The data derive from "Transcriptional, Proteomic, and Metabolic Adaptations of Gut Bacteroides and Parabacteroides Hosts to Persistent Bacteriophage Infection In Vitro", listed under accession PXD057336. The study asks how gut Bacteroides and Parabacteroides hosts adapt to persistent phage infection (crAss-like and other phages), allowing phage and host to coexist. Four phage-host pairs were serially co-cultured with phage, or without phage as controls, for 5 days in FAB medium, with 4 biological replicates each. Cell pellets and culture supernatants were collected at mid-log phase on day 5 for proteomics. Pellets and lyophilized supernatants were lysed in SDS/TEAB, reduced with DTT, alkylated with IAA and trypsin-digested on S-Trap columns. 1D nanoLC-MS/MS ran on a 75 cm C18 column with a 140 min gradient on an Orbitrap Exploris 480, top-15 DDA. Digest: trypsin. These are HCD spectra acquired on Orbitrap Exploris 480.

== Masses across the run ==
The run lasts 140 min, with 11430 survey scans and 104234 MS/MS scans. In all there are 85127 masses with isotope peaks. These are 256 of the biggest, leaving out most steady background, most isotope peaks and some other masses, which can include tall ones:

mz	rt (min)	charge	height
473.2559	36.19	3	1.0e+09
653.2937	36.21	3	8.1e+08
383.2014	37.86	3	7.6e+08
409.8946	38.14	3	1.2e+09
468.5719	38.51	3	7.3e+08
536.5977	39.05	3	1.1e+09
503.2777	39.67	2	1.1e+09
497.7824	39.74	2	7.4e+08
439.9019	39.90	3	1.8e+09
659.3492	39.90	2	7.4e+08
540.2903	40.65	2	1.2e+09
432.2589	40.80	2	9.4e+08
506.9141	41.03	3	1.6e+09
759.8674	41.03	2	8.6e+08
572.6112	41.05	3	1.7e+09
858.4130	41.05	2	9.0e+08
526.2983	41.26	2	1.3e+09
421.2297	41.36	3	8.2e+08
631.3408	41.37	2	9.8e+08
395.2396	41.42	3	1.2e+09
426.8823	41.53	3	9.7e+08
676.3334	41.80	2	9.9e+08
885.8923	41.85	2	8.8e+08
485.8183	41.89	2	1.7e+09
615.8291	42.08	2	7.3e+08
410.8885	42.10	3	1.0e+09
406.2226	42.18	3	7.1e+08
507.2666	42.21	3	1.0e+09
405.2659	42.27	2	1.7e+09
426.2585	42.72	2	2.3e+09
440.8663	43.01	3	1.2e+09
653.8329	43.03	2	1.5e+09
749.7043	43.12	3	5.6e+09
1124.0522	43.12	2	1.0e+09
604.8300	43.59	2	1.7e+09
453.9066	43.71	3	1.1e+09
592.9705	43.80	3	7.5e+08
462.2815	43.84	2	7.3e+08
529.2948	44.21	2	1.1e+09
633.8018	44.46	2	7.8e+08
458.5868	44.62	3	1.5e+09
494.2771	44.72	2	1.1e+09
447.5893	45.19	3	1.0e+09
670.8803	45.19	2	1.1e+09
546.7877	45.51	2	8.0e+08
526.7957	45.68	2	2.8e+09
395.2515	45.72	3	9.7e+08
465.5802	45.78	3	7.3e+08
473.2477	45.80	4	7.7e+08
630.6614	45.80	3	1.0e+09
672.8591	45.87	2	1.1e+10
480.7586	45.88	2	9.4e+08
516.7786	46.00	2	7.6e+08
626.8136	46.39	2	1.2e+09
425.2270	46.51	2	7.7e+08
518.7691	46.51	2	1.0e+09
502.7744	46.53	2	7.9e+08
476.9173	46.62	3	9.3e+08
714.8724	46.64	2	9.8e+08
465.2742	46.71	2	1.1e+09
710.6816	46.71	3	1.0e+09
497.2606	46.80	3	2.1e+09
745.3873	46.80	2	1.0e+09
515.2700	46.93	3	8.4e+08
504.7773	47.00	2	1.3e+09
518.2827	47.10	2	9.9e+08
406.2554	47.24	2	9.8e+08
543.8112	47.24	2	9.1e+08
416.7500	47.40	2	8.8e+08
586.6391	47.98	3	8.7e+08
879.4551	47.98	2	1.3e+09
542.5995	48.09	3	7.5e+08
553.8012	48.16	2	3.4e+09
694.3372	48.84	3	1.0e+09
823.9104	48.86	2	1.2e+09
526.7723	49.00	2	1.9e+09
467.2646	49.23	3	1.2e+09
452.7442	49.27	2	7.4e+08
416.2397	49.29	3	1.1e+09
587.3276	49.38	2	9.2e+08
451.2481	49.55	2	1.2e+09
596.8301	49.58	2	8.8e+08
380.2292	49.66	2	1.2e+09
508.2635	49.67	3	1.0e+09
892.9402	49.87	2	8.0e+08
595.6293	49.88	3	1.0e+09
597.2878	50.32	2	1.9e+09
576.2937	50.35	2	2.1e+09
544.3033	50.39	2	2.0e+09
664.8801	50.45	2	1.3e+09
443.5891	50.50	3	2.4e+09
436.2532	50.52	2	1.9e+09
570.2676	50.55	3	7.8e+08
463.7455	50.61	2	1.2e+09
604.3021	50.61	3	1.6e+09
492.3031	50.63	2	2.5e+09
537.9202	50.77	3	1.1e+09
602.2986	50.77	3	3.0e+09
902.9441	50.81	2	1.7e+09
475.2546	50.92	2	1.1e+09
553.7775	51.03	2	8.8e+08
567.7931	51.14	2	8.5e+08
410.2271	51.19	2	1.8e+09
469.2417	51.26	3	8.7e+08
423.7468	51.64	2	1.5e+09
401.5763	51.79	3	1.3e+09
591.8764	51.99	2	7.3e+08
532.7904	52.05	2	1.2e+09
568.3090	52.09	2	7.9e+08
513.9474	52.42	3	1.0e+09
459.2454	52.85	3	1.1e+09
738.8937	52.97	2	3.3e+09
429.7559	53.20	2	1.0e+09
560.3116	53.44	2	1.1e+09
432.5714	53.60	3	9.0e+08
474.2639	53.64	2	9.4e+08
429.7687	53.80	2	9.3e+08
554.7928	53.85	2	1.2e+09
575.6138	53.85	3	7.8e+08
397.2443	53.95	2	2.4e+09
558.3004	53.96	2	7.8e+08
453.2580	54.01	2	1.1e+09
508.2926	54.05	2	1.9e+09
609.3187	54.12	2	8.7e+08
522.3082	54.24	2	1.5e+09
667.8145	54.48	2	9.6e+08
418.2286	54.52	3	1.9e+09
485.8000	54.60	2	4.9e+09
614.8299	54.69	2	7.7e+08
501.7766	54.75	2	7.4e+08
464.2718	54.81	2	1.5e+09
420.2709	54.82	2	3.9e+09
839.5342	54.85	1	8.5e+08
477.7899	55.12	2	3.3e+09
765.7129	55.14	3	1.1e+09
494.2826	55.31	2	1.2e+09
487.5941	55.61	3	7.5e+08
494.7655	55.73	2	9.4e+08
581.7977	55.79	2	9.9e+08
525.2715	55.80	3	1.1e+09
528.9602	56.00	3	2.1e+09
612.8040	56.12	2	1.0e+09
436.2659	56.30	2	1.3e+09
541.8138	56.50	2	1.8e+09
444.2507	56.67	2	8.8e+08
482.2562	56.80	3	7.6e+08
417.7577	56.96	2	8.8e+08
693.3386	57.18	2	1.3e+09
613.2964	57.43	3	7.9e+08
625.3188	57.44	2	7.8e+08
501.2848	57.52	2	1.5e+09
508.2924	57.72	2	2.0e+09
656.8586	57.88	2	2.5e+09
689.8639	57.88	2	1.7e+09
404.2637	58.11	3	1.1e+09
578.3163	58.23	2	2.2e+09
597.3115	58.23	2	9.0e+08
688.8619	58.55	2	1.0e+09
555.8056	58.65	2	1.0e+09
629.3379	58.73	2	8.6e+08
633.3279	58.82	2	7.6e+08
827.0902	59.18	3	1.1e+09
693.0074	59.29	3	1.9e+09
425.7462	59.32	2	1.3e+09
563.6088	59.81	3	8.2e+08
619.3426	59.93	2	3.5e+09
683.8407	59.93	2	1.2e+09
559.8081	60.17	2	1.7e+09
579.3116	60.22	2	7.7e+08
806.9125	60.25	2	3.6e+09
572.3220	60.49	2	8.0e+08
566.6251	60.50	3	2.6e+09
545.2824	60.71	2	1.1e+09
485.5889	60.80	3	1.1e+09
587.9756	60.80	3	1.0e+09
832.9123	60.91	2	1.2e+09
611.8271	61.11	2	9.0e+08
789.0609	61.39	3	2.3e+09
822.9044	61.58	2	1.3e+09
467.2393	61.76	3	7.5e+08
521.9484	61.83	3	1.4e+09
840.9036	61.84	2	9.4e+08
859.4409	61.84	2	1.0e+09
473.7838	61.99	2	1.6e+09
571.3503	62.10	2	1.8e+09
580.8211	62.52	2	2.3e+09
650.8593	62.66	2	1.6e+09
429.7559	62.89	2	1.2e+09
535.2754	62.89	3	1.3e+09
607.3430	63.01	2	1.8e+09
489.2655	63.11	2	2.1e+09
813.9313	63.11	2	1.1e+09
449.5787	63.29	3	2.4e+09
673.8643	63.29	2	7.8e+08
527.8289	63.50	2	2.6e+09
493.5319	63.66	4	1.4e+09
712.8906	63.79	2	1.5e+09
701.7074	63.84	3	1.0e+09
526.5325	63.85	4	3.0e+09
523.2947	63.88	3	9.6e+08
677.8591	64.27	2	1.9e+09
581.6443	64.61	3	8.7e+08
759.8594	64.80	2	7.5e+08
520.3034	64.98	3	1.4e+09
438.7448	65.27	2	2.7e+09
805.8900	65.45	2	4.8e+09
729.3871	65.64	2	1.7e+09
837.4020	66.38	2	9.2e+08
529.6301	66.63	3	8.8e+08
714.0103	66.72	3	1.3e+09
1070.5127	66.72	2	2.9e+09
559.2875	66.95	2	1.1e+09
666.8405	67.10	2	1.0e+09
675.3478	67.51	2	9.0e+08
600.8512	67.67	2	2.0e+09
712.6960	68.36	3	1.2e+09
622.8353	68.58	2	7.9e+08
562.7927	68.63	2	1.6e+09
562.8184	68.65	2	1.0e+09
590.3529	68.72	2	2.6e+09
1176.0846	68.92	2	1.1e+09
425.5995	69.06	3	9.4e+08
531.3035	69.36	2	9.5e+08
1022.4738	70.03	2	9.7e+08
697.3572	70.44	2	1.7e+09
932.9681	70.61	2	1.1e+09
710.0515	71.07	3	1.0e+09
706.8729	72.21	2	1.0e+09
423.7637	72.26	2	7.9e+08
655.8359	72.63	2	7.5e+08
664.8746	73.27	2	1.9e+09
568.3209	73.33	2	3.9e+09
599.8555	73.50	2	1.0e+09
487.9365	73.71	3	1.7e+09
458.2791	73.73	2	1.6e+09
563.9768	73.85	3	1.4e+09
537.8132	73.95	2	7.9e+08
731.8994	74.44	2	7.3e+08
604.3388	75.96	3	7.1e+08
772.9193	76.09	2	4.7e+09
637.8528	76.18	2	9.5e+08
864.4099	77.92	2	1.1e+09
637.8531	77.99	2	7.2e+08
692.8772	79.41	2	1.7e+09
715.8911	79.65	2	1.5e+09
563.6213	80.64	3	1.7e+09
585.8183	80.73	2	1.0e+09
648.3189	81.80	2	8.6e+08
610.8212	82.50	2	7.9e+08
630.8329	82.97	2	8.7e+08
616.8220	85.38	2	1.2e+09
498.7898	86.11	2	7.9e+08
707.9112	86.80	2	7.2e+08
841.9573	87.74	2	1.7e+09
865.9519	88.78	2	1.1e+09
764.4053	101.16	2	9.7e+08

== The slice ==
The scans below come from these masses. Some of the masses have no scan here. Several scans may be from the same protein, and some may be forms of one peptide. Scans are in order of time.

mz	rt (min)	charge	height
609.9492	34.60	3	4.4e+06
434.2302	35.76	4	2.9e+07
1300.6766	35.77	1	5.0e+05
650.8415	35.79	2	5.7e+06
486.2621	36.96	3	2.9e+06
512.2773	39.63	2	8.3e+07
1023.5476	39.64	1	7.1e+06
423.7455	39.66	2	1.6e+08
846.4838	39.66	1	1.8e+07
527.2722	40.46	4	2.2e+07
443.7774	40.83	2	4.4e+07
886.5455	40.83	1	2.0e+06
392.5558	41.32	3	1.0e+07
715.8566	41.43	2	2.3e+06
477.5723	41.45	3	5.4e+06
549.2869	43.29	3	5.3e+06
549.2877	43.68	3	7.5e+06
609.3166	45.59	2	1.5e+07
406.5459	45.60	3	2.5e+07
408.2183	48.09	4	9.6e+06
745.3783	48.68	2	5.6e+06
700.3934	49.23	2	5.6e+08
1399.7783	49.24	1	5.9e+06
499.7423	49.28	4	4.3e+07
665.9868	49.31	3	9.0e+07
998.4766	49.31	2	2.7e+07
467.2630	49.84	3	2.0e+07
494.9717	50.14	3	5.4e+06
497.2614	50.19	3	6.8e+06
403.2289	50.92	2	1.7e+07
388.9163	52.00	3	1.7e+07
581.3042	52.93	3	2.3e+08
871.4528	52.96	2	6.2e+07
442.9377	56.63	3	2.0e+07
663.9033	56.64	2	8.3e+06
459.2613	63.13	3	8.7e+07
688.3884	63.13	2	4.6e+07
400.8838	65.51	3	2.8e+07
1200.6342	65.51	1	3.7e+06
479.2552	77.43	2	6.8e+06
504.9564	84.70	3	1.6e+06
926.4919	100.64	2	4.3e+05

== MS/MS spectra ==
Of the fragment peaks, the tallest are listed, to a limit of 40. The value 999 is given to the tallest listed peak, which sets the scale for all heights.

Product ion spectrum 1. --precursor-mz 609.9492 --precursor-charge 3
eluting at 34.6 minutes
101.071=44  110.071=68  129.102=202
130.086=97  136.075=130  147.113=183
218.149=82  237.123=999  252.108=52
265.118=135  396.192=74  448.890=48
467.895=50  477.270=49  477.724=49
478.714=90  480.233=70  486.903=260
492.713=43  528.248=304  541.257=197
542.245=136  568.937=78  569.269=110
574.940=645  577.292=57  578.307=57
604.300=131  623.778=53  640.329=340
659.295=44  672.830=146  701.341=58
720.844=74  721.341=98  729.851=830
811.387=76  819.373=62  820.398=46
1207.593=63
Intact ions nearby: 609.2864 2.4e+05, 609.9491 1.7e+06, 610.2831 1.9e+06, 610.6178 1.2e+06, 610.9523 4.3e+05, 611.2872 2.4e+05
Annotated peaks:
147.113 y1 +K
396.192 b6 2+
477.724 b7 2+ +Y
542.245 b8 2+ +E
129.102 y1-H2O
130.086 y1-NH3
101.071 imm(Q)
136.075 imm(Y)
First choice: RQLDDYYEKFYC(cam)K 0.50

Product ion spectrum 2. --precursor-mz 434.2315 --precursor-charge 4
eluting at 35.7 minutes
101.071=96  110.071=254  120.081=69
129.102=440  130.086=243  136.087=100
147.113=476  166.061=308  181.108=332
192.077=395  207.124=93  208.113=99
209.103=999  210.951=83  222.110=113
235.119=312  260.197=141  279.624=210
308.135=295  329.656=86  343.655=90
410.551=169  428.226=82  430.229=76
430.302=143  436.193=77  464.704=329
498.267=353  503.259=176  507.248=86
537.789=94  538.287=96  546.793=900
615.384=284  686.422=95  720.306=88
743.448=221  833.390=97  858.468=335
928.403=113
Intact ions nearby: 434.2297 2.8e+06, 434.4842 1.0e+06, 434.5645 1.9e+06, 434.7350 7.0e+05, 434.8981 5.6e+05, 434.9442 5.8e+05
Annotated peaks:
147.113 y1 +K
260.197 y2 +I
430.302 y4 +GL
615.384 y6 +GQ
686.422 y7 +A
743.448 y8 +G
858.468 y9 +D
498.267 y10 2+ +H
546.793 y11 2+ +P
410.551 y12 3+ +H
129.102 y1-H2O
130.086 y1-NH3
537.789 y11-H2O 2+
181.108 AH-CO internal
207.124 HP-CO internal
209.103 AH internal
235.119 HP internal
101.071 imm(Q)
110.071 imm(H)
120.081 imm(F)
538.287 y11-H2O 2+ M+1
First choice: FTGKAHPHDGAGQGLIK 0.99

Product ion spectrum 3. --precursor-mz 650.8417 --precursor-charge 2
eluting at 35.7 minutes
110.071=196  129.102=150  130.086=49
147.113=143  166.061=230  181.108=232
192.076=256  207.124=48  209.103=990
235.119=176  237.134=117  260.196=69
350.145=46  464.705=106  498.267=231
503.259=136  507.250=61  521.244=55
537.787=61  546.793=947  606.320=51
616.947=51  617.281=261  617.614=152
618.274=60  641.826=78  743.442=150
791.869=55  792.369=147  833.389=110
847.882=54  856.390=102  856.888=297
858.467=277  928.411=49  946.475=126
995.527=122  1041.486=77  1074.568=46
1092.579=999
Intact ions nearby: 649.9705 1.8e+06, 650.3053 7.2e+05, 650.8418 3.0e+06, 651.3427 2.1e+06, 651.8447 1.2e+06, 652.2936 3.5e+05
Against scan 2, the neutral mass is about 433.23 Da lighter. Recurring here: scan 2's y1, y2, y8, y9, y10 2+ and y11 2+.
Annotated peaks:
147.113 y1 +K
260.196 y2 +I
743.442 y8
858.467 y9 +D
995.527 y10 +H
498.267 y10 2+
1092.579 y11 +P
546.793 y11 2+
209.103 b2 +AH
464.705 b10 2+
1041.486 b11 +L
521.244 b11 2+
129.102 y1-H2O
130.086 y1-NH3
1074.568 y11-H2O
537.787 y11-H2O 2+
606.320 y12-H2O 2+
181.108 a2
207.124 HP-CO internal
235.119 HP internal
350.145 PHD internal
110.071 imm(H)
First choice: AHPHDGAGQGLIK 0.99

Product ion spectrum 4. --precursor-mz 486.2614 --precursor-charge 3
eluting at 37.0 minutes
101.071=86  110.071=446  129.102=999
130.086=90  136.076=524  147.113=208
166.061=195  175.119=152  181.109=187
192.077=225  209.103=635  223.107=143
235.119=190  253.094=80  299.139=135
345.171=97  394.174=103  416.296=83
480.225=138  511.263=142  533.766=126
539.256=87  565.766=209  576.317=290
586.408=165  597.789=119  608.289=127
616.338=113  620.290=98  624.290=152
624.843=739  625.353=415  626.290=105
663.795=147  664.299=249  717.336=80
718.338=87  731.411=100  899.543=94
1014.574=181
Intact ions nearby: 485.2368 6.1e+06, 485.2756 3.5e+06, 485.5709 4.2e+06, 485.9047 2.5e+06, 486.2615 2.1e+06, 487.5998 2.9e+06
Against scan 3, this peptide measures about 156.09 Da heavier. Recurring here: that scan's b2. Shifted by that mass, divided by the ion's charge: that scan's y2 to 416.296 (y3 here), y8 to 899.543 (y9 here), y9 to 1014.574 (y10 here), y10 2+ to 576.317 (y11 2+ here), y11 2+ to 624.843 (y12 2+ here).
Annotated peaks:
175.119 y1 +R
416.296 y3 +IK
586.408 y5 +GL
899.543 y9
1014.574 y10 +D
576.317 y11 2+ +H
624.843 y12 2+ +P
209.103 b2 +AH
181.109 a2
101.071 imm(Q)
110.071 imm(H)
First choice: AHPHDGAGQGLIKR 0.90

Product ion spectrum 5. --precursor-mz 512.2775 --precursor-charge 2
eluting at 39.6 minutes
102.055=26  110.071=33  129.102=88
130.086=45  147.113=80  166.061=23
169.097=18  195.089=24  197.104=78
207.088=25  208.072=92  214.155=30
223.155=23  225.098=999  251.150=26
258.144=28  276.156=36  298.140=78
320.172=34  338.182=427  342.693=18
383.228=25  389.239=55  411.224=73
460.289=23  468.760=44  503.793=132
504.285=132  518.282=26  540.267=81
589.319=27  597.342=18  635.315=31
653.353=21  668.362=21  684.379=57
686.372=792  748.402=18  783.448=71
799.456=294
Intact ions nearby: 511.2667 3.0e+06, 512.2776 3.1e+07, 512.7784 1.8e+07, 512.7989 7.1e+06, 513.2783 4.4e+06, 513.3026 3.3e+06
Annotated peaks:
147.113 y1 +K
276.156 y2 +E
389.239 y3 +L
518.282 y4 +E
589.319 y5 +A
686.372 y6 +P
799.456 y7 +I
468.760 y8 2+ +H
225.098 b2 +SH
338.182 b3 +I
635.315 b6 +PAE
748.402 b7 +L
129.102 y1-H2O
130.086 y1-NH3
258.144 y2-H2O
668.362 y6-H2O
207.088 b2-H2O
320.172 b3-H2O
197.104 a2
169.097 PA internal
223.155 HI-CO internal
251.150 HI internal
298.140 PAE internal
411.224 IPAE internal
540.267 PAELE internal
102.055 imm(E)
110.071 imm(H)
First choice: SHIPAELEK 0.99

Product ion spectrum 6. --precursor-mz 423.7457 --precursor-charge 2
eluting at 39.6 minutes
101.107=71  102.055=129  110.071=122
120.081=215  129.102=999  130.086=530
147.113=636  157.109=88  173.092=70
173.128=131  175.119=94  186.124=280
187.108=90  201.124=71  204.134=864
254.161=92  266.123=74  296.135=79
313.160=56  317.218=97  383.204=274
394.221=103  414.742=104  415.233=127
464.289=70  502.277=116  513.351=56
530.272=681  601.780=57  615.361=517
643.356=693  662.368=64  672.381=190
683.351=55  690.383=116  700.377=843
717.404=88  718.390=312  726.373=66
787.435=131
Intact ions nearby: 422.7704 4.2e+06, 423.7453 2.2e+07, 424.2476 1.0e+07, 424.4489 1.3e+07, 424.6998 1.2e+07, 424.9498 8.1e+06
Annotated peaks:
147.113 y1 +K
204.134 y2 +G
317.218 y3 +L
464.289 y4 +F
690.383 y6 +PE
254.161 b2 +RP
383.204 b3 +E
530.272 b4 +F
643.356 b5 +L
700.377 b6 +G
129.102 y1-H2O
130.086 y1-NH3
186.124 y2-H2O
187.108 y2-NH3
683.351 b6-NH3
502.277 a4
615.361 a5
672.381 a6
414.742 p-H2O 2+
415.233 p-NH3 2+
101.107 imm(K)
102.055 imm(E)
120.081 imm(F)
First choice: RPEFLGK 0.99

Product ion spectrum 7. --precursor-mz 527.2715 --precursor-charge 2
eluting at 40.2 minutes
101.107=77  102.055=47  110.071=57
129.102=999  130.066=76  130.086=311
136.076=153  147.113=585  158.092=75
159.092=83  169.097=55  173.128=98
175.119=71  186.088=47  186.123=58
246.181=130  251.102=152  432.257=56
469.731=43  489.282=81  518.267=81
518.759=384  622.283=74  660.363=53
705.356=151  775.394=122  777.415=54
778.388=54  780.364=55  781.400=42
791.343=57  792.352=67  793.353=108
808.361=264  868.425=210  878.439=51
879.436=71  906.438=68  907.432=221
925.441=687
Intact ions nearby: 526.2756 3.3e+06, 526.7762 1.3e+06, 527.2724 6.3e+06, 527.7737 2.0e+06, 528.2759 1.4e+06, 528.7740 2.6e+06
Annotated peaks:
147.113 y1 +K
246.181 y2 +V
432.257 y3 +W
489.282 y4 +G
705.356 y6 +SE
868.425 y7 +Y
925.441 y8 +G
186.123 b2 +KG
622.283 b6
808.361 b7 +W
907.432 b8 +V
129.102 y1-H2O
130.086 y1-NH3
169.097 b2-NH3
791.343 b7-NH3
101.107 a1
780.364 a7
879.436 a8
518.267 p-H2O 2+
518.759 p-NH3 2+
251.102 YS internal
102.055 imm(E)
136.076 imm(Y)
159.092 imm(W)
First choice: KGYSEGWVK 0.99

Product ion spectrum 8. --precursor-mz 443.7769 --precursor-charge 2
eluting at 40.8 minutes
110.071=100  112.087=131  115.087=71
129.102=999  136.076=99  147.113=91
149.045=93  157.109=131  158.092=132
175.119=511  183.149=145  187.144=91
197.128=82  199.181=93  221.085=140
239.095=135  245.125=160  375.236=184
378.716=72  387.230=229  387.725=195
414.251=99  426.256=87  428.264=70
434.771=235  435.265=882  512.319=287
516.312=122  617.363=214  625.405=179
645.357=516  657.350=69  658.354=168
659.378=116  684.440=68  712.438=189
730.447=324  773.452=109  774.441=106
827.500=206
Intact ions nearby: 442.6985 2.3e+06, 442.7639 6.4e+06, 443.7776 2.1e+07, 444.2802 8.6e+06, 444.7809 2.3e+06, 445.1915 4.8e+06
Annotated peaks:
175.119 y1 +R
375.236 y3 +IS
617.363 y5 +IE
730.447 y6 +I
512.319 b4
625.405 b5 +I
712.438 b6 +S
157.109 y1-H2O
158.092 y1-NH3
245.125 y2-NH3
684.440 a6
434.771 p-H2O 2+
435.265 p-NH3 2+
112.087 imm(R-NH3)
First choice: RIIEISR 0.99

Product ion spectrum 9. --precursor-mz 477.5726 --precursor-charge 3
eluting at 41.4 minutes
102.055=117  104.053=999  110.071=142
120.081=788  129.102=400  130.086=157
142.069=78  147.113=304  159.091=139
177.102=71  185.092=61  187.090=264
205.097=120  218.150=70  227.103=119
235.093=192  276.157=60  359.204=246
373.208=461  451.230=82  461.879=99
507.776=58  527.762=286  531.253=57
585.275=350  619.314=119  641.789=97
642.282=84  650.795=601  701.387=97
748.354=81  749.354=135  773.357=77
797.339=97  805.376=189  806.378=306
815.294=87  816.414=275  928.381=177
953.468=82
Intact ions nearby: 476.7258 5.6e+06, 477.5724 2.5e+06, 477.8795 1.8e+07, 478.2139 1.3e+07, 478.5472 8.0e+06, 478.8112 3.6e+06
Annotated peaks:
359.204 y3 +PSR
531.253 y5 +GD
773.357 y7 +NQ
451.230 y8 2+ +K
507.776 y9 2+ +L
642.282 y6-NH3
527.762 b9-H2O 2+
102.055 a1
159.091 imm(W)
First choice: ETWLKNQGDPSR 0.99
Probably co-isolated: MMDTHDTNLPEK/3 at m/z 477.88, with y1 147.113, y2 276.157, y3 373.208, y6 701.387, y7 816.414, y8 953.468

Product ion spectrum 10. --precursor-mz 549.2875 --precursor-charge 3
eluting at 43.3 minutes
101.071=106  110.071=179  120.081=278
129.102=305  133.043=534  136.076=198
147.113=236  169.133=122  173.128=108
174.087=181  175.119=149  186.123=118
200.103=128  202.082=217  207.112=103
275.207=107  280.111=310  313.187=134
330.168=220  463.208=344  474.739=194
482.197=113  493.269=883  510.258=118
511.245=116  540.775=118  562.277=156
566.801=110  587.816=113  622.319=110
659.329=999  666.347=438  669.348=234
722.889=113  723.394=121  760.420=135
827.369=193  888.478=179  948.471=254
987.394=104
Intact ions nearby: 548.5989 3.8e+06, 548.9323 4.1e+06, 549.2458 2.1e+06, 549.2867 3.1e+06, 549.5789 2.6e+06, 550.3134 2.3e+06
Annotated peaks:
175.119 y1 +R
948.471 y7
474.739 y7 2+
510.258 y8 2+ +A
566.801 y9 2+ +I
666.347 y11 2+ +AQ
722.889 y12 2+ +I
202.082 b2 +NS
622.319 y10-NH3 2+
174.087 a2
313.187 IAQ internal
101.071 imm(Q)
110.071 imm(H)
136.076 imm(Y)
723.394 y12 2+ M+1
First choice: NSIAQIAPHYTM(ox)KR 0.90

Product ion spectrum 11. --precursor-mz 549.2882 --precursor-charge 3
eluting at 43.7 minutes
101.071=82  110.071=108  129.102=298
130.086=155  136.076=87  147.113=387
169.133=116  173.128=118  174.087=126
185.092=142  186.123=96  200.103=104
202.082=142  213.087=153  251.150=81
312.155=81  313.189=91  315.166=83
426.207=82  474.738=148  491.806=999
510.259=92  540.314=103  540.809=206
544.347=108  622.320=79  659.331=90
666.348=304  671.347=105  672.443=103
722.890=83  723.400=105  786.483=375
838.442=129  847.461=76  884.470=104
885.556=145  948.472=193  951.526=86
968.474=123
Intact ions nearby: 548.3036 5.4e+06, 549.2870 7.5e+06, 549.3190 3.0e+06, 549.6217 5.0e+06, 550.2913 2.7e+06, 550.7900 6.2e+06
Same precursor as scan 10 and at about the same time. The peaks in common include that scan's b2, y7, y7 2+, y8 2+, y11 2+ and y12 2+.
Annotated peaks:
948.472 y7
474.738 y7 2+
510.259 y8 2+ +A
666.348 y11 2+ +AQI
722.890 y12 2+ +I
202.082 b2 +NS
315.166 b3 +I
884.470 y7-CH4SO
622.320 y10-NH3 2+
174.087 a2
313.189 IAQ internal
101.071 imm(Q)
110.071 imm(H)
136.076 imm(Y)
First choice: NSIAQIAPHYTM(ox)KR 0.90

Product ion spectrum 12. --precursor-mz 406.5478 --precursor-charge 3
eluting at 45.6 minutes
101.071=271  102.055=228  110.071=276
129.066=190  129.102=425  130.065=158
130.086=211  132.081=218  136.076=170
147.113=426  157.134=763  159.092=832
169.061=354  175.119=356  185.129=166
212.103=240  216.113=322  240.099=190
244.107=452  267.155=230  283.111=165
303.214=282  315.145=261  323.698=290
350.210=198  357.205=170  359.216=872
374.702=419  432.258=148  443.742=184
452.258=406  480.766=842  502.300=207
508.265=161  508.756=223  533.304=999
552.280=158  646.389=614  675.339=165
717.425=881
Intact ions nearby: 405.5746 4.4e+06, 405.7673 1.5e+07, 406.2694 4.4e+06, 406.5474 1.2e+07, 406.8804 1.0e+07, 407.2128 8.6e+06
Annotated peaks:
175.119 y1 +R
303.214 y2 +K
432.258 y3 +E
533.304 y4 +T
267.155 y4 2+
646.389 y5 +L
323.698 y5 2+
717.425 y6 +A
359.216 y6 2+
452.258 y7 2+ +W
480.766 y8 2+ +G
350.210 y6-H2O 2+
443.742 y7-NH3 2+
169.061 b2-H2O
240.099 b3-H2O
102.055 a1
101.071 GA-CO internal
129.066 GA internal
157.134 AL-CO internal
185.129 AL internal
216.113 GW-CO internal
244.107 GW internal
315.145 AGW internal
159.092 imm(W)
First choice: EGAGWALTEKR 0.99

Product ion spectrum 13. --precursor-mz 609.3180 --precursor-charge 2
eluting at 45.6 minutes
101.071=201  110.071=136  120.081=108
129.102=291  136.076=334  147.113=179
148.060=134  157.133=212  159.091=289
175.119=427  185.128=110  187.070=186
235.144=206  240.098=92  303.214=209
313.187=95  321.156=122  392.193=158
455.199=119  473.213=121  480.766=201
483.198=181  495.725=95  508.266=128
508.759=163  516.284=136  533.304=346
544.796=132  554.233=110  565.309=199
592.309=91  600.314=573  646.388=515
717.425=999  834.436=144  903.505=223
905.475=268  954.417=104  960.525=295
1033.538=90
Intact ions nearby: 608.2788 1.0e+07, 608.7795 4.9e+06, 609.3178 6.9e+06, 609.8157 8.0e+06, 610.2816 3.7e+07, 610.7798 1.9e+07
Same neutral mass as scan 12, at another charge and at about the same time. Recurring here: that scan's y1, y2, y4, y5, y6 and y8 2+.
Annotated peaks:
175.119 y1 +R
303.214 y2 +K
533.304 y4 +TE
646.388 y5 +L
717.425 y6 +A
903.505 y7 +W
960.525 y8 +G
480.766 y8 2+
516.284 y9 2+ +A
544.796 y10 2+ +G
187.070 b2 +EG
240.098 b3-H2O
483.198 b5-H2O
554.233 b6-H2O
600.314 p-H2O 2+
159.091 imm(W)
First choice: EGAGWALTEKR 0.99
Probably co-isolated: ALQAAMDKIEK/2 at m/z 609.33, with y1 147.113, b2 185.128, b3 313.187, y7 834.436, y8 905.475, y9 1033.538

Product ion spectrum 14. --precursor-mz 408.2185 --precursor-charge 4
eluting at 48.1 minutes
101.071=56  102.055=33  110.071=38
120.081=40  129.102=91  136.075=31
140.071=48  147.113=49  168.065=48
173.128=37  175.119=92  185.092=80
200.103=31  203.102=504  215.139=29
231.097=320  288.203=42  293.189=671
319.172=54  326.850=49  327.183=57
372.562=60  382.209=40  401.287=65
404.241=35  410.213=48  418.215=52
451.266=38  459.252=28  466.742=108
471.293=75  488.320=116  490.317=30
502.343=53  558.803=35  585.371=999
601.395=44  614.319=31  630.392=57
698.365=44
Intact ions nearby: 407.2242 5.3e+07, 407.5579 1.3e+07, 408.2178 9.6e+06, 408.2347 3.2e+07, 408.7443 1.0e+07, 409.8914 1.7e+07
Annotated peaks:
175.119 y1 +R
698.365 y5
418.215 y6 2+ +H
558.803 y9 2+ +IAP
614.319 y10-NH3 2+
101.071 imm(Q)
110.071 imm(H)
136.075 imm(Y)
First choice: NSIAQIAPHYTMKR 0.80; else NSIAQIAPHFTM(ox)KR 0.05
Another sequence also explains some of the peaks.

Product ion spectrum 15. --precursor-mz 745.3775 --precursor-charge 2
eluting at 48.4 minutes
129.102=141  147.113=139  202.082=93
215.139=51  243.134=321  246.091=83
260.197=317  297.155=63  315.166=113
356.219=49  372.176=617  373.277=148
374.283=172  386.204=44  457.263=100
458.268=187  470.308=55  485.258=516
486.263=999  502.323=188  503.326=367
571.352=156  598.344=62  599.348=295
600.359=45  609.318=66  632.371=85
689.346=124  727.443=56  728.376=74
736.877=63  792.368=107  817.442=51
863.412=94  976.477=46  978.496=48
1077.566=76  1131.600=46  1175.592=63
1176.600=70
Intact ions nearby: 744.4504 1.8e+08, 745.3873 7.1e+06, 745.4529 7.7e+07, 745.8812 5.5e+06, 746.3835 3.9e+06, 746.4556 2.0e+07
Compared with scan 11, the neutral mass is about 156.10 Da lighter. Recurring here: that scan's b2 and b3. Moved by the same mass: scan 11's y7 to 792.368 (y6 here).
Annotated peaks:
147.113 y1 +K
792.368 y6
863.412 y7 +A
1175.592 y10 +AQI
202.082 b2 +NS
315.166 b3 +I
386.204 b4 +A
129.102 y1-H2O
728.376 y6-CH4SO
297.155 b3-H2O
1176.600 y10 M+1
First choice: NSIAQIAPHYTM(ox)K 0.90

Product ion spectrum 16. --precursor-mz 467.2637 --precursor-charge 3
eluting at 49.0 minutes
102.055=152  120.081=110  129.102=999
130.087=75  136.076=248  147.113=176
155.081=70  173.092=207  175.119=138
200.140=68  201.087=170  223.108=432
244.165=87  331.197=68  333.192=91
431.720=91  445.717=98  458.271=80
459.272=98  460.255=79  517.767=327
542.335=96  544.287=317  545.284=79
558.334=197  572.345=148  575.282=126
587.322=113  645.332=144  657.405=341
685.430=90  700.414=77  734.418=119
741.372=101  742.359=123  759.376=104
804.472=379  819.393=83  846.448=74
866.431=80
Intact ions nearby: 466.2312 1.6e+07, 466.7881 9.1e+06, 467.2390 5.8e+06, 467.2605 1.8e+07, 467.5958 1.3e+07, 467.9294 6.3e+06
Annotated peaks:
147.113 y1 +K
333.192 y2 +W
544.287 y4 +PN
645.332 y5 +T
759.376 y6 +N
542.335 b5
129.102 y1-H2O
130.087 y1-NH3
741.372 y6-H2O
742.359 y6-NH3
First choice: IKVSNVNTPNWK 0.99

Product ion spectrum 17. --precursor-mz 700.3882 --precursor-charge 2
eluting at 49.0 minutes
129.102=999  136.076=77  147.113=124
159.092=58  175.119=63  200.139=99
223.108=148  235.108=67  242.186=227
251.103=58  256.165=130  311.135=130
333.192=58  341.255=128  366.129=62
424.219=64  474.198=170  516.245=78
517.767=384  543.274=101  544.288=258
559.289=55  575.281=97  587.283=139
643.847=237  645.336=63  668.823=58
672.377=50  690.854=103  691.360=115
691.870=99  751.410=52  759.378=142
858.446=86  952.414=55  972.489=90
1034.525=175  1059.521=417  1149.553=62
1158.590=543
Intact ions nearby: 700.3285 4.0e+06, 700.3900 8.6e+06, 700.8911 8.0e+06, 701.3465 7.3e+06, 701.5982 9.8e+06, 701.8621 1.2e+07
The same neutral mass as scan 16, in a different charge state and at about the same time. The peaks in common include scan 16's y1, y2, y4, y5 and y6.
Annotated peaks:
147.113 y1 +K
333.192 y2 +W
544.288 y4 +PN
645.336 y5 +T
759.378 y6 +N
858.446 y7 +V
972.489 y8 +N
1059.521 y9 +S
1158.590 y10 +V
643.847 y11 2+ +K
242.186 b2 +IK
341.255 b3 +V
129.102 y1-H2O
691.870 p-NH3 2+
159.092 imm(W)
First choice: IKVSNVNTPNWK 0.99
Probably co-isolated: SYDPADYKIGDR/2 at m/z 700.33, with y1 175.119, b2 251.103, b3 366.129, y6 751.410, y9 1034.525, y10 1149.553

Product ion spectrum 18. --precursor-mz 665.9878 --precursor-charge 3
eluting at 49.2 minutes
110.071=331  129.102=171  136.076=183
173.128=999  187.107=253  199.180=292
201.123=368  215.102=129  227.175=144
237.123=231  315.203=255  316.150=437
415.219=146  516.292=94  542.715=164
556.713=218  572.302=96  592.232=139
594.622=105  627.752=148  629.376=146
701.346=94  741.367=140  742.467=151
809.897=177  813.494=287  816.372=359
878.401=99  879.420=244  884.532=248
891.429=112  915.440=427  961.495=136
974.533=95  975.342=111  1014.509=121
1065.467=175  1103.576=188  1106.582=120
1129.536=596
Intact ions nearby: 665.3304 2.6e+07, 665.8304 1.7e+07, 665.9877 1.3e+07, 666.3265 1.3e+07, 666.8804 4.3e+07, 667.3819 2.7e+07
Annotated peaks:
516.292 y4
629.376 y5 +I
813.494 y7 +AL
884.532 y8 +A
741.367 y13 2+
809.897 y14 2+ +H
891.429 y15 2+ +Y
594.622 y15 3+
215.102 b2 +DV
556.713 b9 2+
592.232 b10 2+ +A
627.752 b11 2+ +A
187.107 a2
110.071 imm(H)
136.076 imm(Y)
First choice: DVYHC(cam)NEGHAALINVQR 0.99
Probably co-isolated: TVDVVDEAGEPAK/2 at m/z 665.33, with b2 201.123, y3 315.203, b3 316.150, b4 415.219, y6 572.302, y7 701.346, y8 816.372, y9 915.440, y10 1014.509, y11 1129.536

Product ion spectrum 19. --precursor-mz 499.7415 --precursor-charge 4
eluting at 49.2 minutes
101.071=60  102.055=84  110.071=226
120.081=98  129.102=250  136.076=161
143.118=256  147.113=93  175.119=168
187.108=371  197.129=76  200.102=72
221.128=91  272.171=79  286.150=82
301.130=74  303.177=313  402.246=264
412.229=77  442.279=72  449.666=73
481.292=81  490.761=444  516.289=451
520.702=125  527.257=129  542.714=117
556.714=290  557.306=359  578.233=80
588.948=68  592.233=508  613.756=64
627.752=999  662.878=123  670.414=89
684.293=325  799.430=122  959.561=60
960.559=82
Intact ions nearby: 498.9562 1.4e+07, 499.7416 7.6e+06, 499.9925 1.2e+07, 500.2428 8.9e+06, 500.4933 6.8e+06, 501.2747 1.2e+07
The same neutral mass as scan 18, at another charge and at about the same time. Shared peaks include scan 18's b9 2+, b10 2+, b11 2+ and y4.
Annotated peaks:
175.119 y1 +R
303.177 y2 +Q
402.246 y3 +V
516.289 y4 +N
556.714 b9 2+
592.233 b10 2+ +A
627.752 b11 2+ +A
684.293 b12 2+ +L
286.150 y2-NH3
187.108 a2
301.130 YH internal
101.071 imm(Q)
102.055 imm(E)
110.071 imm(H)
136.076 imm(Y)
First choice: DVYHC(cam)NEGHAALINVQR 0.99

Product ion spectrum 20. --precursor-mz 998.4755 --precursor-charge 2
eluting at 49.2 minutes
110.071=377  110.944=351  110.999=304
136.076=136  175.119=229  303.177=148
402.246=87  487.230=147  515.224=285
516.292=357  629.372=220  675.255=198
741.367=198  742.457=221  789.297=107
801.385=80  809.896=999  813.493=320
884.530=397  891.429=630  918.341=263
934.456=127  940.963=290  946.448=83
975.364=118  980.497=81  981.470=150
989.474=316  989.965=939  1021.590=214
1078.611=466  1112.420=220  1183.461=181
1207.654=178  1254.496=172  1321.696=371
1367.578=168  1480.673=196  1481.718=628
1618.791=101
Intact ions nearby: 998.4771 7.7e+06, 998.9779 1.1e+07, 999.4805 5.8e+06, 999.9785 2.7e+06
Same neutral mass as scan 19, at another charge and at about the same time. Shared peaks include that scan's y1, y2, y3 and y4.
Annotated peaks:
175.119 y1 +R
303.177 y2 +Q
402.246 y3 +V
516.292 y4 +N
629.372 y5 +I
742.457 y6 +L
813.493 y7 +A
884.530 y8 +A
1021.590 y9 +H
1078.611 y10 +G
1207.654 y11 +E
1321.696 y12 +N
1481.718 y13 +C(cam)
741.367 y13 2+
1618.791 y14 +H
809.896 y14 2+
891.429 y15 2+ +Y
940.963 y16 2+ +V
515.224 b4
675.255 b5 +C(cam)
789.297 b6 +N
918.341 b7 +E
975.364 b8 +G
1112.420 b9 +H
1183.461 b10 +A
1254.496 b11 +A
1367.578 b12 +L
1480.673 b13 +I
801.385 y14-NH3 2+
487.230 a4
989.474 p-H2O 2+
989.965 p-NH3 2+
110.071 imm(H)
136.076 imm(Y)
First choice: DVYHC(cam)NEGHAALINVQR 0.99

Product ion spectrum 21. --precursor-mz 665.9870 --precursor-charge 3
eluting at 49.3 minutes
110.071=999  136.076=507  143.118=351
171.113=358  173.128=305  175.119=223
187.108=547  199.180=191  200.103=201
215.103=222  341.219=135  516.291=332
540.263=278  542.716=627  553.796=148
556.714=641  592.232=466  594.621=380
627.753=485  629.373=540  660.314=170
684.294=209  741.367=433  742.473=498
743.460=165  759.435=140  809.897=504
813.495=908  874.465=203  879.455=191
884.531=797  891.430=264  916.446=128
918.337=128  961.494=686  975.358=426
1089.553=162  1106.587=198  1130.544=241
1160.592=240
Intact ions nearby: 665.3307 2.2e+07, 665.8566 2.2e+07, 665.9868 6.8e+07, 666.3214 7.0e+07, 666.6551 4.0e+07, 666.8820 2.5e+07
Same neutral mass as scan 19, in a different charge state and at about the same time. Shared peaks include that scan's b9 2+, b10 2+, b11 2+, b12 2+, y1 and y4.
Annotated peaks:
175.119 y1 +R
516.291 y4 +NVQ
629.373 y5 +I
813.495 y7 +AL
884.531 y8 +A
741.367 y13 2+
809.897 y14 2+ +H
891.430 y15 2+ +Y
594.621 y15 3+
215.103 b2 +DV
918.337 b7
975.358 b8 +G
556.714 b9 2+ +H
592.232 b10 2+ +A
627.753 b11 2+ +A
684.294 b12 2+ +L
187.108 a2
660.314 p-NH3 3+
341.219 LIN internal
110.071 imm(H)
136.076 imm(Y)
First choice: DVYHC(cam)NEGHAALINVQR 0.99
Probably co-isolated: AVAQSDAELAVTR/2 at m/z 665.85, with b2 171.113, y7 759.435, y8 874.465, y9 961.494, y10 1089.553, y11 1160.592

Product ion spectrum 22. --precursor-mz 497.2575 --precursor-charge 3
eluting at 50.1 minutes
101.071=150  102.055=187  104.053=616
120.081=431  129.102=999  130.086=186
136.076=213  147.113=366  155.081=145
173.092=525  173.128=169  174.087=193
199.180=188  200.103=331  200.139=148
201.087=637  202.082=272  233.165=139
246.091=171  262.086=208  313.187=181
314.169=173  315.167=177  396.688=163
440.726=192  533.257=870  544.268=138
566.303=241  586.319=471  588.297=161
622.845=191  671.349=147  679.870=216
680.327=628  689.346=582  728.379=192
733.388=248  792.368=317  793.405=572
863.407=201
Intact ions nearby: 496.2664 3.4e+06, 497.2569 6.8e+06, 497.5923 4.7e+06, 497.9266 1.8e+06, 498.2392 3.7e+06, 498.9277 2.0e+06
Same neutral mass as scan 15, at another charge, but 2 min later. Shared peaks include that scan's b2, b3, y1, y6 and y7.
Annotated peaks:
147.113 y1 +K
792.368 y6
396.688 y6 2+
863.407 y7 +A
588.297 y10 2+ +AQI
202.082 b2 +NS
315.167 b3 +I
129.102 y1-H2O
130.086 y1-NH3
544.268 y9-NH3 2+
174.087 a2
313.187 IAQ internal
101.071 imm(Q)
104.053 imm(M)
136.076 imm(Y)
First choice: NSIAQIAPHYTM(ox)K 0.65; else MNLSNLKPAEGSTK 0.10
Another sequence also explains some of the peaks.

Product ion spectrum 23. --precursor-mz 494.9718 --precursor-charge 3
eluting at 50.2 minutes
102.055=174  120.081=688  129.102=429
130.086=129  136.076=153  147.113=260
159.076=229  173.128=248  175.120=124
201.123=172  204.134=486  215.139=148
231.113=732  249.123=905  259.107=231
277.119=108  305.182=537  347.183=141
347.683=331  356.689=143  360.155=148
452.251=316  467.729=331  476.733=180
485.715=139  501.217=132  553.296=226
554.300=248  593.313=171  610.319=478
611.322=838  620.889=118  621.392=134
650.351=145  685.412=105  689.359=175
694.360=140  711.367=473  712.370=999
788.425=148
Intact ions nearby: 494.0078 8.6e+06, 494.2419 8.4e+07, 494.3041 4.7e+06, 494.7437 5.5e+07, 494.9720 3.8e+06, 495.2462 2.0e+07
Annotated peaks:
175.120 y1 +R
620.889 y11 2+
685.412 y12 2+ +E
215.139 a2
102.055 imm(E)
621.392 y11 2+ M+1
First choice: LEALANDKVILKR 0.90
Probably co-isolated: EFTGTFTGK/2 at m/z 494.24, with y1 147.113, y2 204.134, b2 277.119, y3 305.182, y4 452.251, y5 553.296, y6 610.319, y7 711.367

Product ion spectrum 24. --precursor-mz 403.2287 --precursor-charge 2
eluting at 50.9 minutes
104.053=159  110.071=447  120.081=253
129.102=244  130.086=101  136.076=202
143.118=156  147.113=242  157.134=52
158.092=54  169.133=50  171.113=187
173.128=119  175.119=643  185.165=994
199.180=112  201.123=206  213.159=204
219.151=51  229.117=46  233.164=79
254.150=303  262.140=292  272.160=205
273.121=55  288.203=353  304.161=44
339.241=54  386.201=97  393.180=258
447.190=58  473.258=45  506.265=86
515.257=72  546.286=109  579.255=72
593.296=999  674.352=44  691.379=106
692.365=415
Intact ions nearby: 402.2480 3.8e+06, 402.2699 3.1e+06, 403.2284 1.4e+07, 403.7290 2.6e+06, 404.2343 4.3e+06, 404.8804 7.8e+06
Annotated peaks:
147.113 y1 +K
262.140 y2 +D
393.180 y3 +M
506.265 y4 +L
593.296 y5 +S
692.365 y6 +V
213.159 b2 +IV
129.102 y1-H2O
130.086 y1-NH3
674.352 y6-H2O
185.165 a2
173.128 SL-CO internal
201.123 SL internal
447.190 SLMD internal
104.053 imm(M)
First choice: IVSLMDK 0.99

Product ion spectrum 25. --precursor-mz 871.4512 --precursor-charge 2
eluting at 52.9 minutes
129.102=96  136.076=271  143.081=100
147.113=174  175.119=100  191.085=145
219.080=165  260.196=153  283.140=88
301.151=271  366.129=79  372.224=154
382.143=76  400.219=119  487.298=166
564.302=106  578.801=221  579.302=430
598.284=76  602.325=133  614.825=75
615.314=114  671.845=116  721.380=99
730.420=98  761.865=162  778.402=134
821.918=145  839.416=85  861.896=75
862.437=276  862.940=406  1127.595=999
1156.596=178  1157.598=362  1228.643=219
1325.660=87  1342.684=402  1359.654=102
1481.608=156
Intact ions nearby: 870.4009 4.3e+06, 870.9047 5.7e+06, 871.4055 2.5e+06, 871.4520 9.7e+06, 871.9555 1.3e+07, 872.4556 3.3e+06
Annotated peaks:
175.119 y1 +R
487.298 y4 +VNV
602.325 y5 +D
730.420 y6 +K
1127.595 y9 +PNW
564.302 y9 2+
1228.643 y10 +T
614.825 y10 2+
1342.684 y11 +N
671.845 y11 2+
721.380 y12 2+ +V
778.402 y13 2+ +N
821.918 y14 2+ +S
301.151 b3 +VSN
400.219 b4 +V
615.314 b6 +NT
1325.660 y11-NH3
283.140 b3-H2O
598.284 b6-NH3
372.224 a4
862.940 p-NH3 2+
First choice: VSNVNTPNWKDVNVR 0.99

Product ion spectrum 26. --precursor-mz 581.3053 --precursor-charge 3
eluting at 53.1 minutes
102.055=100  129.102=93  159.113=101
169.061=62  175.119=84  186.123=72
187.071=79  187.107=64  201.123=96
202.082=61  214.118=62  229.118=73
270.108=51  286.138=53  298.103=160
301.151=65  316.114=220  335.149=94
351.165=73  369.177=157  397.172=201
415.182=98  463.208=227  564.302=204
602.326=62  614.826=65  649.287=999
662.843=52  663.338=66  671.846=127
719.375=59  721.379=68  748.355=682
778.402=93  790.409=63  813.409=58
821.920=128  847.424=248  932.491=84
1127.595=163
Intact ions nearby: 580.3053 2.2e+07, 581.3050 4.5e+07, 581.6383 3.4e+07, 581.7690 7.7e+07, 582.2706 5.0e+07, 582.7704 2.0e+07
The same neutral mass as scan 25, at another charge and at about the same time. Shared peaks include that scan's y5, y9, y9 2+, y10 2+, y11 2+, y12 2+, y13 2+ and y14 2+.
Annotated peaks:
175.119 y1 +R
602.326 y5
1127.595 y9
564.302 y9 2+
614.826 y10 2+ +T
671.846 y11 2+ +N
721.379 y12 2+ +V
778.402 y13 2+ +N
821.920 y14 2+ +S
187.107 b2 +VS
301.151 b3 +N
662.843 y11-H2O 2+
663.338 y11-NH3 2+
813.409 y14-NH3 2+
159.113 a2
First choice: VSNVNTPNWKDVNVR 0.99
Probably co-isolated: EGEVVWQC(cam)R/2 at m/z 581.77, with b2 187.071, b3 316.114, y2 335.149, b4 415.182, y3 463.208, y4 649.287, y5 748.355, y6 847.424

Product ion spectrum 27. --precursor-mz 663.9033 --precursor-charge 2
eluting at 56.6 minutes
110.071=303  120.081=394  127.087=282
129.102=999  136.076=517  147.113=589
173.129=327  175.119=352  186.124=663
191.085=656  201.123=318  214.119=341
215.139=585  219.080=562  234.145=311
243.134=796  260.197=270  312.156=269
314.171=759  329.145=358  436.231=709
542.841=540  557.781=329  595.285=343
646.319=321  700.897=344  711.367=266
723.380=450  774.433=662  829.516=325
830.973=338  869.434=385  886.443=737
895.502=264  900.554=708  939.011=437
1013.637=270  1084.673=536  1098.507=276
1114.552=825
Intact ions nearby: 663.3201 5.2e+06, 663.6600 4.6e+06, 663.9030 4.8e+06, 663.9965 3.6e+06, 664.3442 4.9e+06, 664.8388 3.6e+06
Annotated peaks:
147.113 y1 +K
260.197 y2 +L
829.516 y7
900.554 y8 +A
1013.637 y9 +L
1084.673 y10 +A
542.841 y10 2+
243.134 b2 +LE
314.171 b3 +A
129.102 y1-H2O
215.139 a2
First choice: LEALANDKVILK 0.99

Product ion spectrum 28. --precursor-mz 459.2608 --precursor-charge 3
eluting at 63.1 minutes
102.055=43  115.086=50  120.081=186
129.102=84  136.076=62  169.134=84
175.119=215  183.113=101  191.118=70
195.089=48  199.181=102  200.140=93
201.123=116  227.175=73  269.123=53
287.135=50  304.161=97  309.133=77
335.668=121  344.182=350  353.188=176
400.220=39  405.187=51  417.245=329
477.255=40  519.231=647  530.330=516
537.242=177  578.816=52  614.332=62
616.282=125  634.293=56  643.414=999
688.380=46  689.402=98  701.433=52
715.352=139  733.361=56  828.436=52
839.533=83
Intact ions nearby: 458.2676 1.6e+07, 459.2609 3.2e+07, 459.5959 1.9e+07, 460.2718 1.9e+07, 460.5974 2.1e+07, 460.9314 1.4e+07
Annotated peaks:
175.119 y1 +R
304.161 y2 +E
417.245 y3 +L
530.330 y4 +L
643.414 y5 +L
839.533 y7 +PV
537.242 b5
269.123 b5 2+
634.293 b6 +P
733.361 b7 +V
287.135 y2-NH3
400.220 y3-NH3
405.187 b4-H2O
519.231 b5-H2O
616.282 b6-H2O
715.352 b7-H2O
828.436 b8-H2O
102.055 a1
201.123 a2
195.089 GH internal
199.181 LL-CO internal
227.175 LL internal
309.133 GHN internal
First choice: EVGHNPVLLLER 0.99

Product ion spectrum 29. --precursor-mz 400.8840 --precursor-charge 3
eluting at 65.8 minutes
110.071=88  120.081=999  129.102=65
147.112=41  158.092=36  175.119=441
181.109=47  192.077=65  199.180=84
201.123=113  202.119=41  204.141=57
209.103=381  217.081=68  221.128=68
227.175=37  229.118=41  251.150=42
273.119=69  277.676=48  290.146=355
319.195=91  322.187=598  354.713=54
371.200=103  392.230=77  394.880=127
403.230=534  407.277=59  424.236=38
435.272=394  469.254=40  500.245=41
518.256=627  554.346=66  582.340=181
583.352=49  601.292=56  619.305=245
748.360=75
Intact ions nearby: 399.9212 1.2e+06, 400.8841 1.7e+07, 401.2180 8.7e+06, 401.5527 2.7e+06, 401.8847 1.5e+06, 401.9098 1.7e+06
Annotated peaks:
175.119 y1 +R
290.146 y2 +D
403.230 y3 +L
202.119 y3 2+
518.256 y4 +D
619.305 y5 +T
209.103 b2 +AH
322.187 b3 +L
435.272 b4 +L
582.340 b5 +F
158.092 y1-NH3
273.119 y2-NH3
500.245 y4-H2O
601.292 y5-H2O
748.360 y6-H2O
181.109 a2
407.277 a4
554.346 a5
394.880 p-H2O 3+
199.180 LL-CO internal
201.123 DL-CO internal
217.081 TD internal
227.175 LL internal
229.118 DL internal
251.150 HL internal
110.071 imm(H)
120.081 imm(F)
First choice: AHLLFTDLDR 0.90; else AHLLFTDIDR 0.10
Leucine and isoleucine cannot be told apart here.

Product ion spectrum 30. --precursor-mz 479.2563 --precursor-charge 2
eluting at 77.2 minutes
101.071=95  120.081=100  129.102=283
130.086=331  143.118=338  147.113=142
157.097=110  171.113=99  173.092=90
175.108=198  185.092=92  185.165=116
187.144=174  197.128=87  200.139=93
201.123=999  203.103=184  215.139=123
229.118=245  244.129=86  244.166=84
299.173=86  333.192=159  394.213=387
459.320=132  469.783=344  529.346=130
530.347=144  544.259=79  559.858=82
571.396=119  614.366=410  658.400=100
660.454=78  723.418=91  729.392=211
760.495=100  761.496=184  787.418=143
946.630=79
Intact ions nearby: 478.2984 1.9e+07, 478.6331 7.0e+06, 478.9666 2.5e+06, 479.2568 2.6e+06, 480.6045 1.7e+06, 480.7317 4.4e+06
Annotated peaks:
147.113 y1 +K
333.192 y2 +W
614.366 y5 +PAL
729.392 y6 +D
229.118 b2 +DL
129.102 y1-H2O
130.086 y1-NH3
299.173 y5-NH3 2+
201.123 a2
First choice: DLDPALWK 0.99

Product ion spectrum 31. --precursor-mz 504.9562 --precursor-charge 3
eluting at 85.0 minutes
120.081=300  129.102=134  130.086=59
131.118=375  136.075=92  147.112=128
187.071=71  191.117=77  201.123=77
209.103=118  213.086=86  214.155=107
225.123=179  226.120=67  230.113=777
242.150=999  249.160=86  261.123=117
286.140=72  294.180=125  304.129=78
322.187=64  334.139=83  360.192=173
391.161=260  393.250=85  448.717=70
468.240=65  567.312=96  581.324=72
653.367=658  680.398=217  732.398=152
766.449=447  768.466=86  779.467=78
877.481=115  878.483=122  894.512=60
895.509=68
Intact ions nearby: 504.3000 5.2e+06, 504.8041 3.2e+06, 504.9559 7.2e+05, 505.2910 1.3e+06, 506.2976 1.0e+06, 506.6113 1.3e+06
Annotated peaks:
147.112 y1 +K
209.103 b2 +AH
322.187 b3 +L
129.102 y1-H2O
130.086 y1-NH3
201.123 y2-NH3
120.081 imm(F)
First choice: AHLLFTDLDRLAK 0.80; else AHLLFTDIDRLAK 0.10
Leucine and isoleucine cannot be told apart here.
Probably co-isolated: LQIPYVFK/2 at m/z 504.30, with b2 242.150, y2 294.180, y3 393.250, y5 653.367, y6 766.449, y7 894.512

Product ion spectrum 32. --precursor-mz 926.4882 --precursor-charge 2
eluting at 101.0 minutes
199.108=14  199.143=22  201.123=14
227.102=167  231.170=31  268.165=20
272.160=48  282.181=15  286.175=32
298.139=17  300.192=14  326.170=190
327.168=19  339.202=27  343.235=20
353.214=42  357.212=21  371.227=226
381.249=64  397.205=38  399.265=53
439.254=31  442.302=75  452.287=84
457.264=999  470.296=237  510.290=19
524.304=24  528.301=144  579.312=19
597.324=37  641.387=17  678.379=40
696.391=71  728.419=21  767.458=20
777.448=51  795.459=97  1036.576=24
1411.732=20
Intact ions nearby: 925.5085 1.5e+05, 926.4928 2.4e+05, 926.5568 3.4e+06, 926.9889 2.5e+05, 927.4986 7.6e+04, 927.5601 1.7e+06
Annotated peaks:
1036.576 y9
1411.732 y12 +PDY
510.290 y9-NH3 2+
First choice: IVNNPDYPVQFLFTGK 0.60

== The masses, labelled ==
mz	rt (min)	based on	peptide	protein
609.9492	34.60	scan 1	RQLDDYYEKFYC(cam)K (uncertain)	a variant or close relative of Maltodextrin phosphorylase (A0A6N2UTD9), if the peptide is right
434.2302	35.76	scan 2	FTGKAHPHDGAGQGLIK	Maltodextrin phosphorylase (A0A6N2UTD9)
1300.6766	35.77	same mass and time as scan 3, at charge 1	AHPHDGAGQGLIK	Maltodextrin phosphorylase (A0A6N2UTD9)
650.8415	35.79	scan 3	AHPHDGAGQGLIK	Maltodextrin phosphorylase (A0A6N2UTD9)
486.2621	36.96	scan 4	AHPHDGAGQGLIKR	Maltodextrin phosphorylase (A0A6N2UTD9)
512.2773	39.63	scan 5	SHIPAELEK	Maltodextrin phosphorylase (A0A6N2UTD9)
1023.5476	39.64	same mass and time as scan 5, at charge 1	SHIPAELEK	Maltodextrin phosphorylase (A0A6N2UTD9)
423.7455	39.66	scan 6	RPEFLGK	Maltodextrin phosphorylase (A0A6N2UTD9)
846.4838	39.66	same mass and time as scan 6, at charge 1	RPEFLGK	Maltodextrin phosphorylase (A0A6N2UTD9)
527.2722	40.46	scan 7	KGYSEGWVK	Maltodextrin phosphorylase (A0A6N2UTD9)
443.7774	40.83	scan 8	RIIEISR	Maltodextrin phosphorylase (A0A6N2UTD9)
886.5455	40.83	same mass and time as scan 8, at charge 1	RIIEISR	Maltodextrin phosphorylase (A0A6N2UTD9)
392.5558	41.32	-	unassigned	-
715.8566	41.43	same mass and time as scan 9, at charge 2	ETWLKNQGDPSR	Maltodextrin phosphorylase (A0A6N2UTD9)
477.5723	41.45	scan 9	ETWLKNQGDPSR	Maltodextrin phosphorylase (A0A6N2UTD9)
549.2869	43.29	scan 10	NSIAQIAPHYTM(ox)KR	Maltodextrin phosphorylase (A0A6N2UTD9)
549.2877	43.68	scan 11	NSIAQIAPHYTM(ox)KR	Maltodextrin phosphorylase (A0A6N2UTD9)
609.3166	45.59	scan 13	EGAGWALTEKR	Maltodextrin phosphorylase (A0A6N2UTD9)
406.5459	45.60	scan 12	EGAGWALTEKR	Maltodextrin phosphorylase (A0A6N2UTD9)
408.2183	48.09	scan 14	NSIAQIAPHYTMKR (uncertain)	Maltodextrin phosphorylase (A0A6N2UTD9), if the peptide is right
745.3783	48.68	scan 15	NSIAQIAPHYTM(ox)K	Maltodextrin phosphorylase (A0A6N2UTD9)
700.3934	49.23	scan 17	IKVSNVNTPNWK	Maltodextrin phosphorylase (A0A6N2UTD9)
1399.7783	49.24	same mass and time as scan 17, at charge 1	IKVSNVNTPNWK	Maltodextrin phosphorylase (A0A6N2UTD9)
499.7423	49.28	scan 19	DVYHC(cam)NEGHAALINVQR	Maltodextrin phosphorylase (A0A6N2UTD9)
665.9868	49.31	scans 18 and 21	DVYHC(cam)NEGHAALINVQR	Maltodextrin phosphorylase (A0A6N2UTD9)
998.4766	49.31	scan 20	DVYHC(cam)NEGHAALINVQR	Maltodextrin phosphorylase (A0A6N2UTD9)
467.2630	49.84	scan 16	IKVSNVNTPNWK	Maltodextrin phosphorylase (A0A6N2UTD9)
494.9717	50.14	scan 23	LEALANDKVILKR	Maltodextrin phosphorylase (A0A6N2UTD9)
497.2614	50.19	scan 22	NSIAQIAPHYTM(ox)K (uncertain)	Maltodextrin phosphorylase (A0A6N2UTD9), if the peptide is right
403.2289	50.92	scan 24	IVSLMDK	Maltodextrin phosphorylase (A0A6N2UTD9)
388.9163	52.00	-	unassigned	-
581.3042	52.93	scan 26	VSNVNTPNWKDVNVR	Maltodextrin phosphorylase (A0A6N2UTD9)
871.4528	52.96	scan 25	VSNVNTPNWKDVNVR	Maltodextrin phosphorylase (A0A6N2UTD9)
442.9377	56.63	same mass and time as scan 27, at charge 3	LEALANDKVILK	Maltodextrin phosphorylase (A0A6N2UTD9)
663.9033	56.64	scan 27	LEALANDKVILK	Maltodextrin phosphorylase (A0A6N2UTD9)
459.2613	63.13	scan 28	EVGHNPVLLLER	Maltodextrin phosphorylase (A0A6N2UTD9)
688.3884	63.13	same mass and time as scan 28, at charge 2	EVGHNPVLLLER	Maltodextrin phosphorylase (A0A6N2UTD9)
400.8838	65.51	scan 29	AHLLFTDLDR	Maltodextrin phosphorylase (A0A6N2UTD9)
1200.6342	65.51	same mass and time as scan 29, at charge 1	AHLLFTDLDR	Maltodextrin phosphorylase (A0A6N2UTD9)
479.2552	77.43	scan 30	DLDPALWK	Maltodextrin phosphorylase (A0A6N2UTD9)
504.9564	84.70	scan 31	AHLLFTDLDRLAK (I or L uncertain)	Maltodextrin phosphorylase (A0A6N2UTD9)
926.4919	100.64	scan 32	IVNNPDYPVQFLFTGK (uncertain)	Maltodextrin phosphorylase (A0A6N2UTD9), if the peptide is right

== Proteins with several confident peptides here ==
- Scans 2, 3, 4, 5, 6, 7, 8, 9, 10, 11, 12, 13, 15, 16, 17, 18, 19, 20, 21, 23, 24, 25, 26, 27, 28, 29, 30 and 31: 21 peptides of Maltodextrin phosphorylase (malP_2, A0A6N2UTD9, Bacteroides intestinalis). These scans cover residues 3-28, 50-69, 75-87, 272-288, 476-494, 514-526, 539-569, 630-640, 674-682 and 686-699 of its 854 residues. Scans 1, 14, 22 and 32 may belong here too.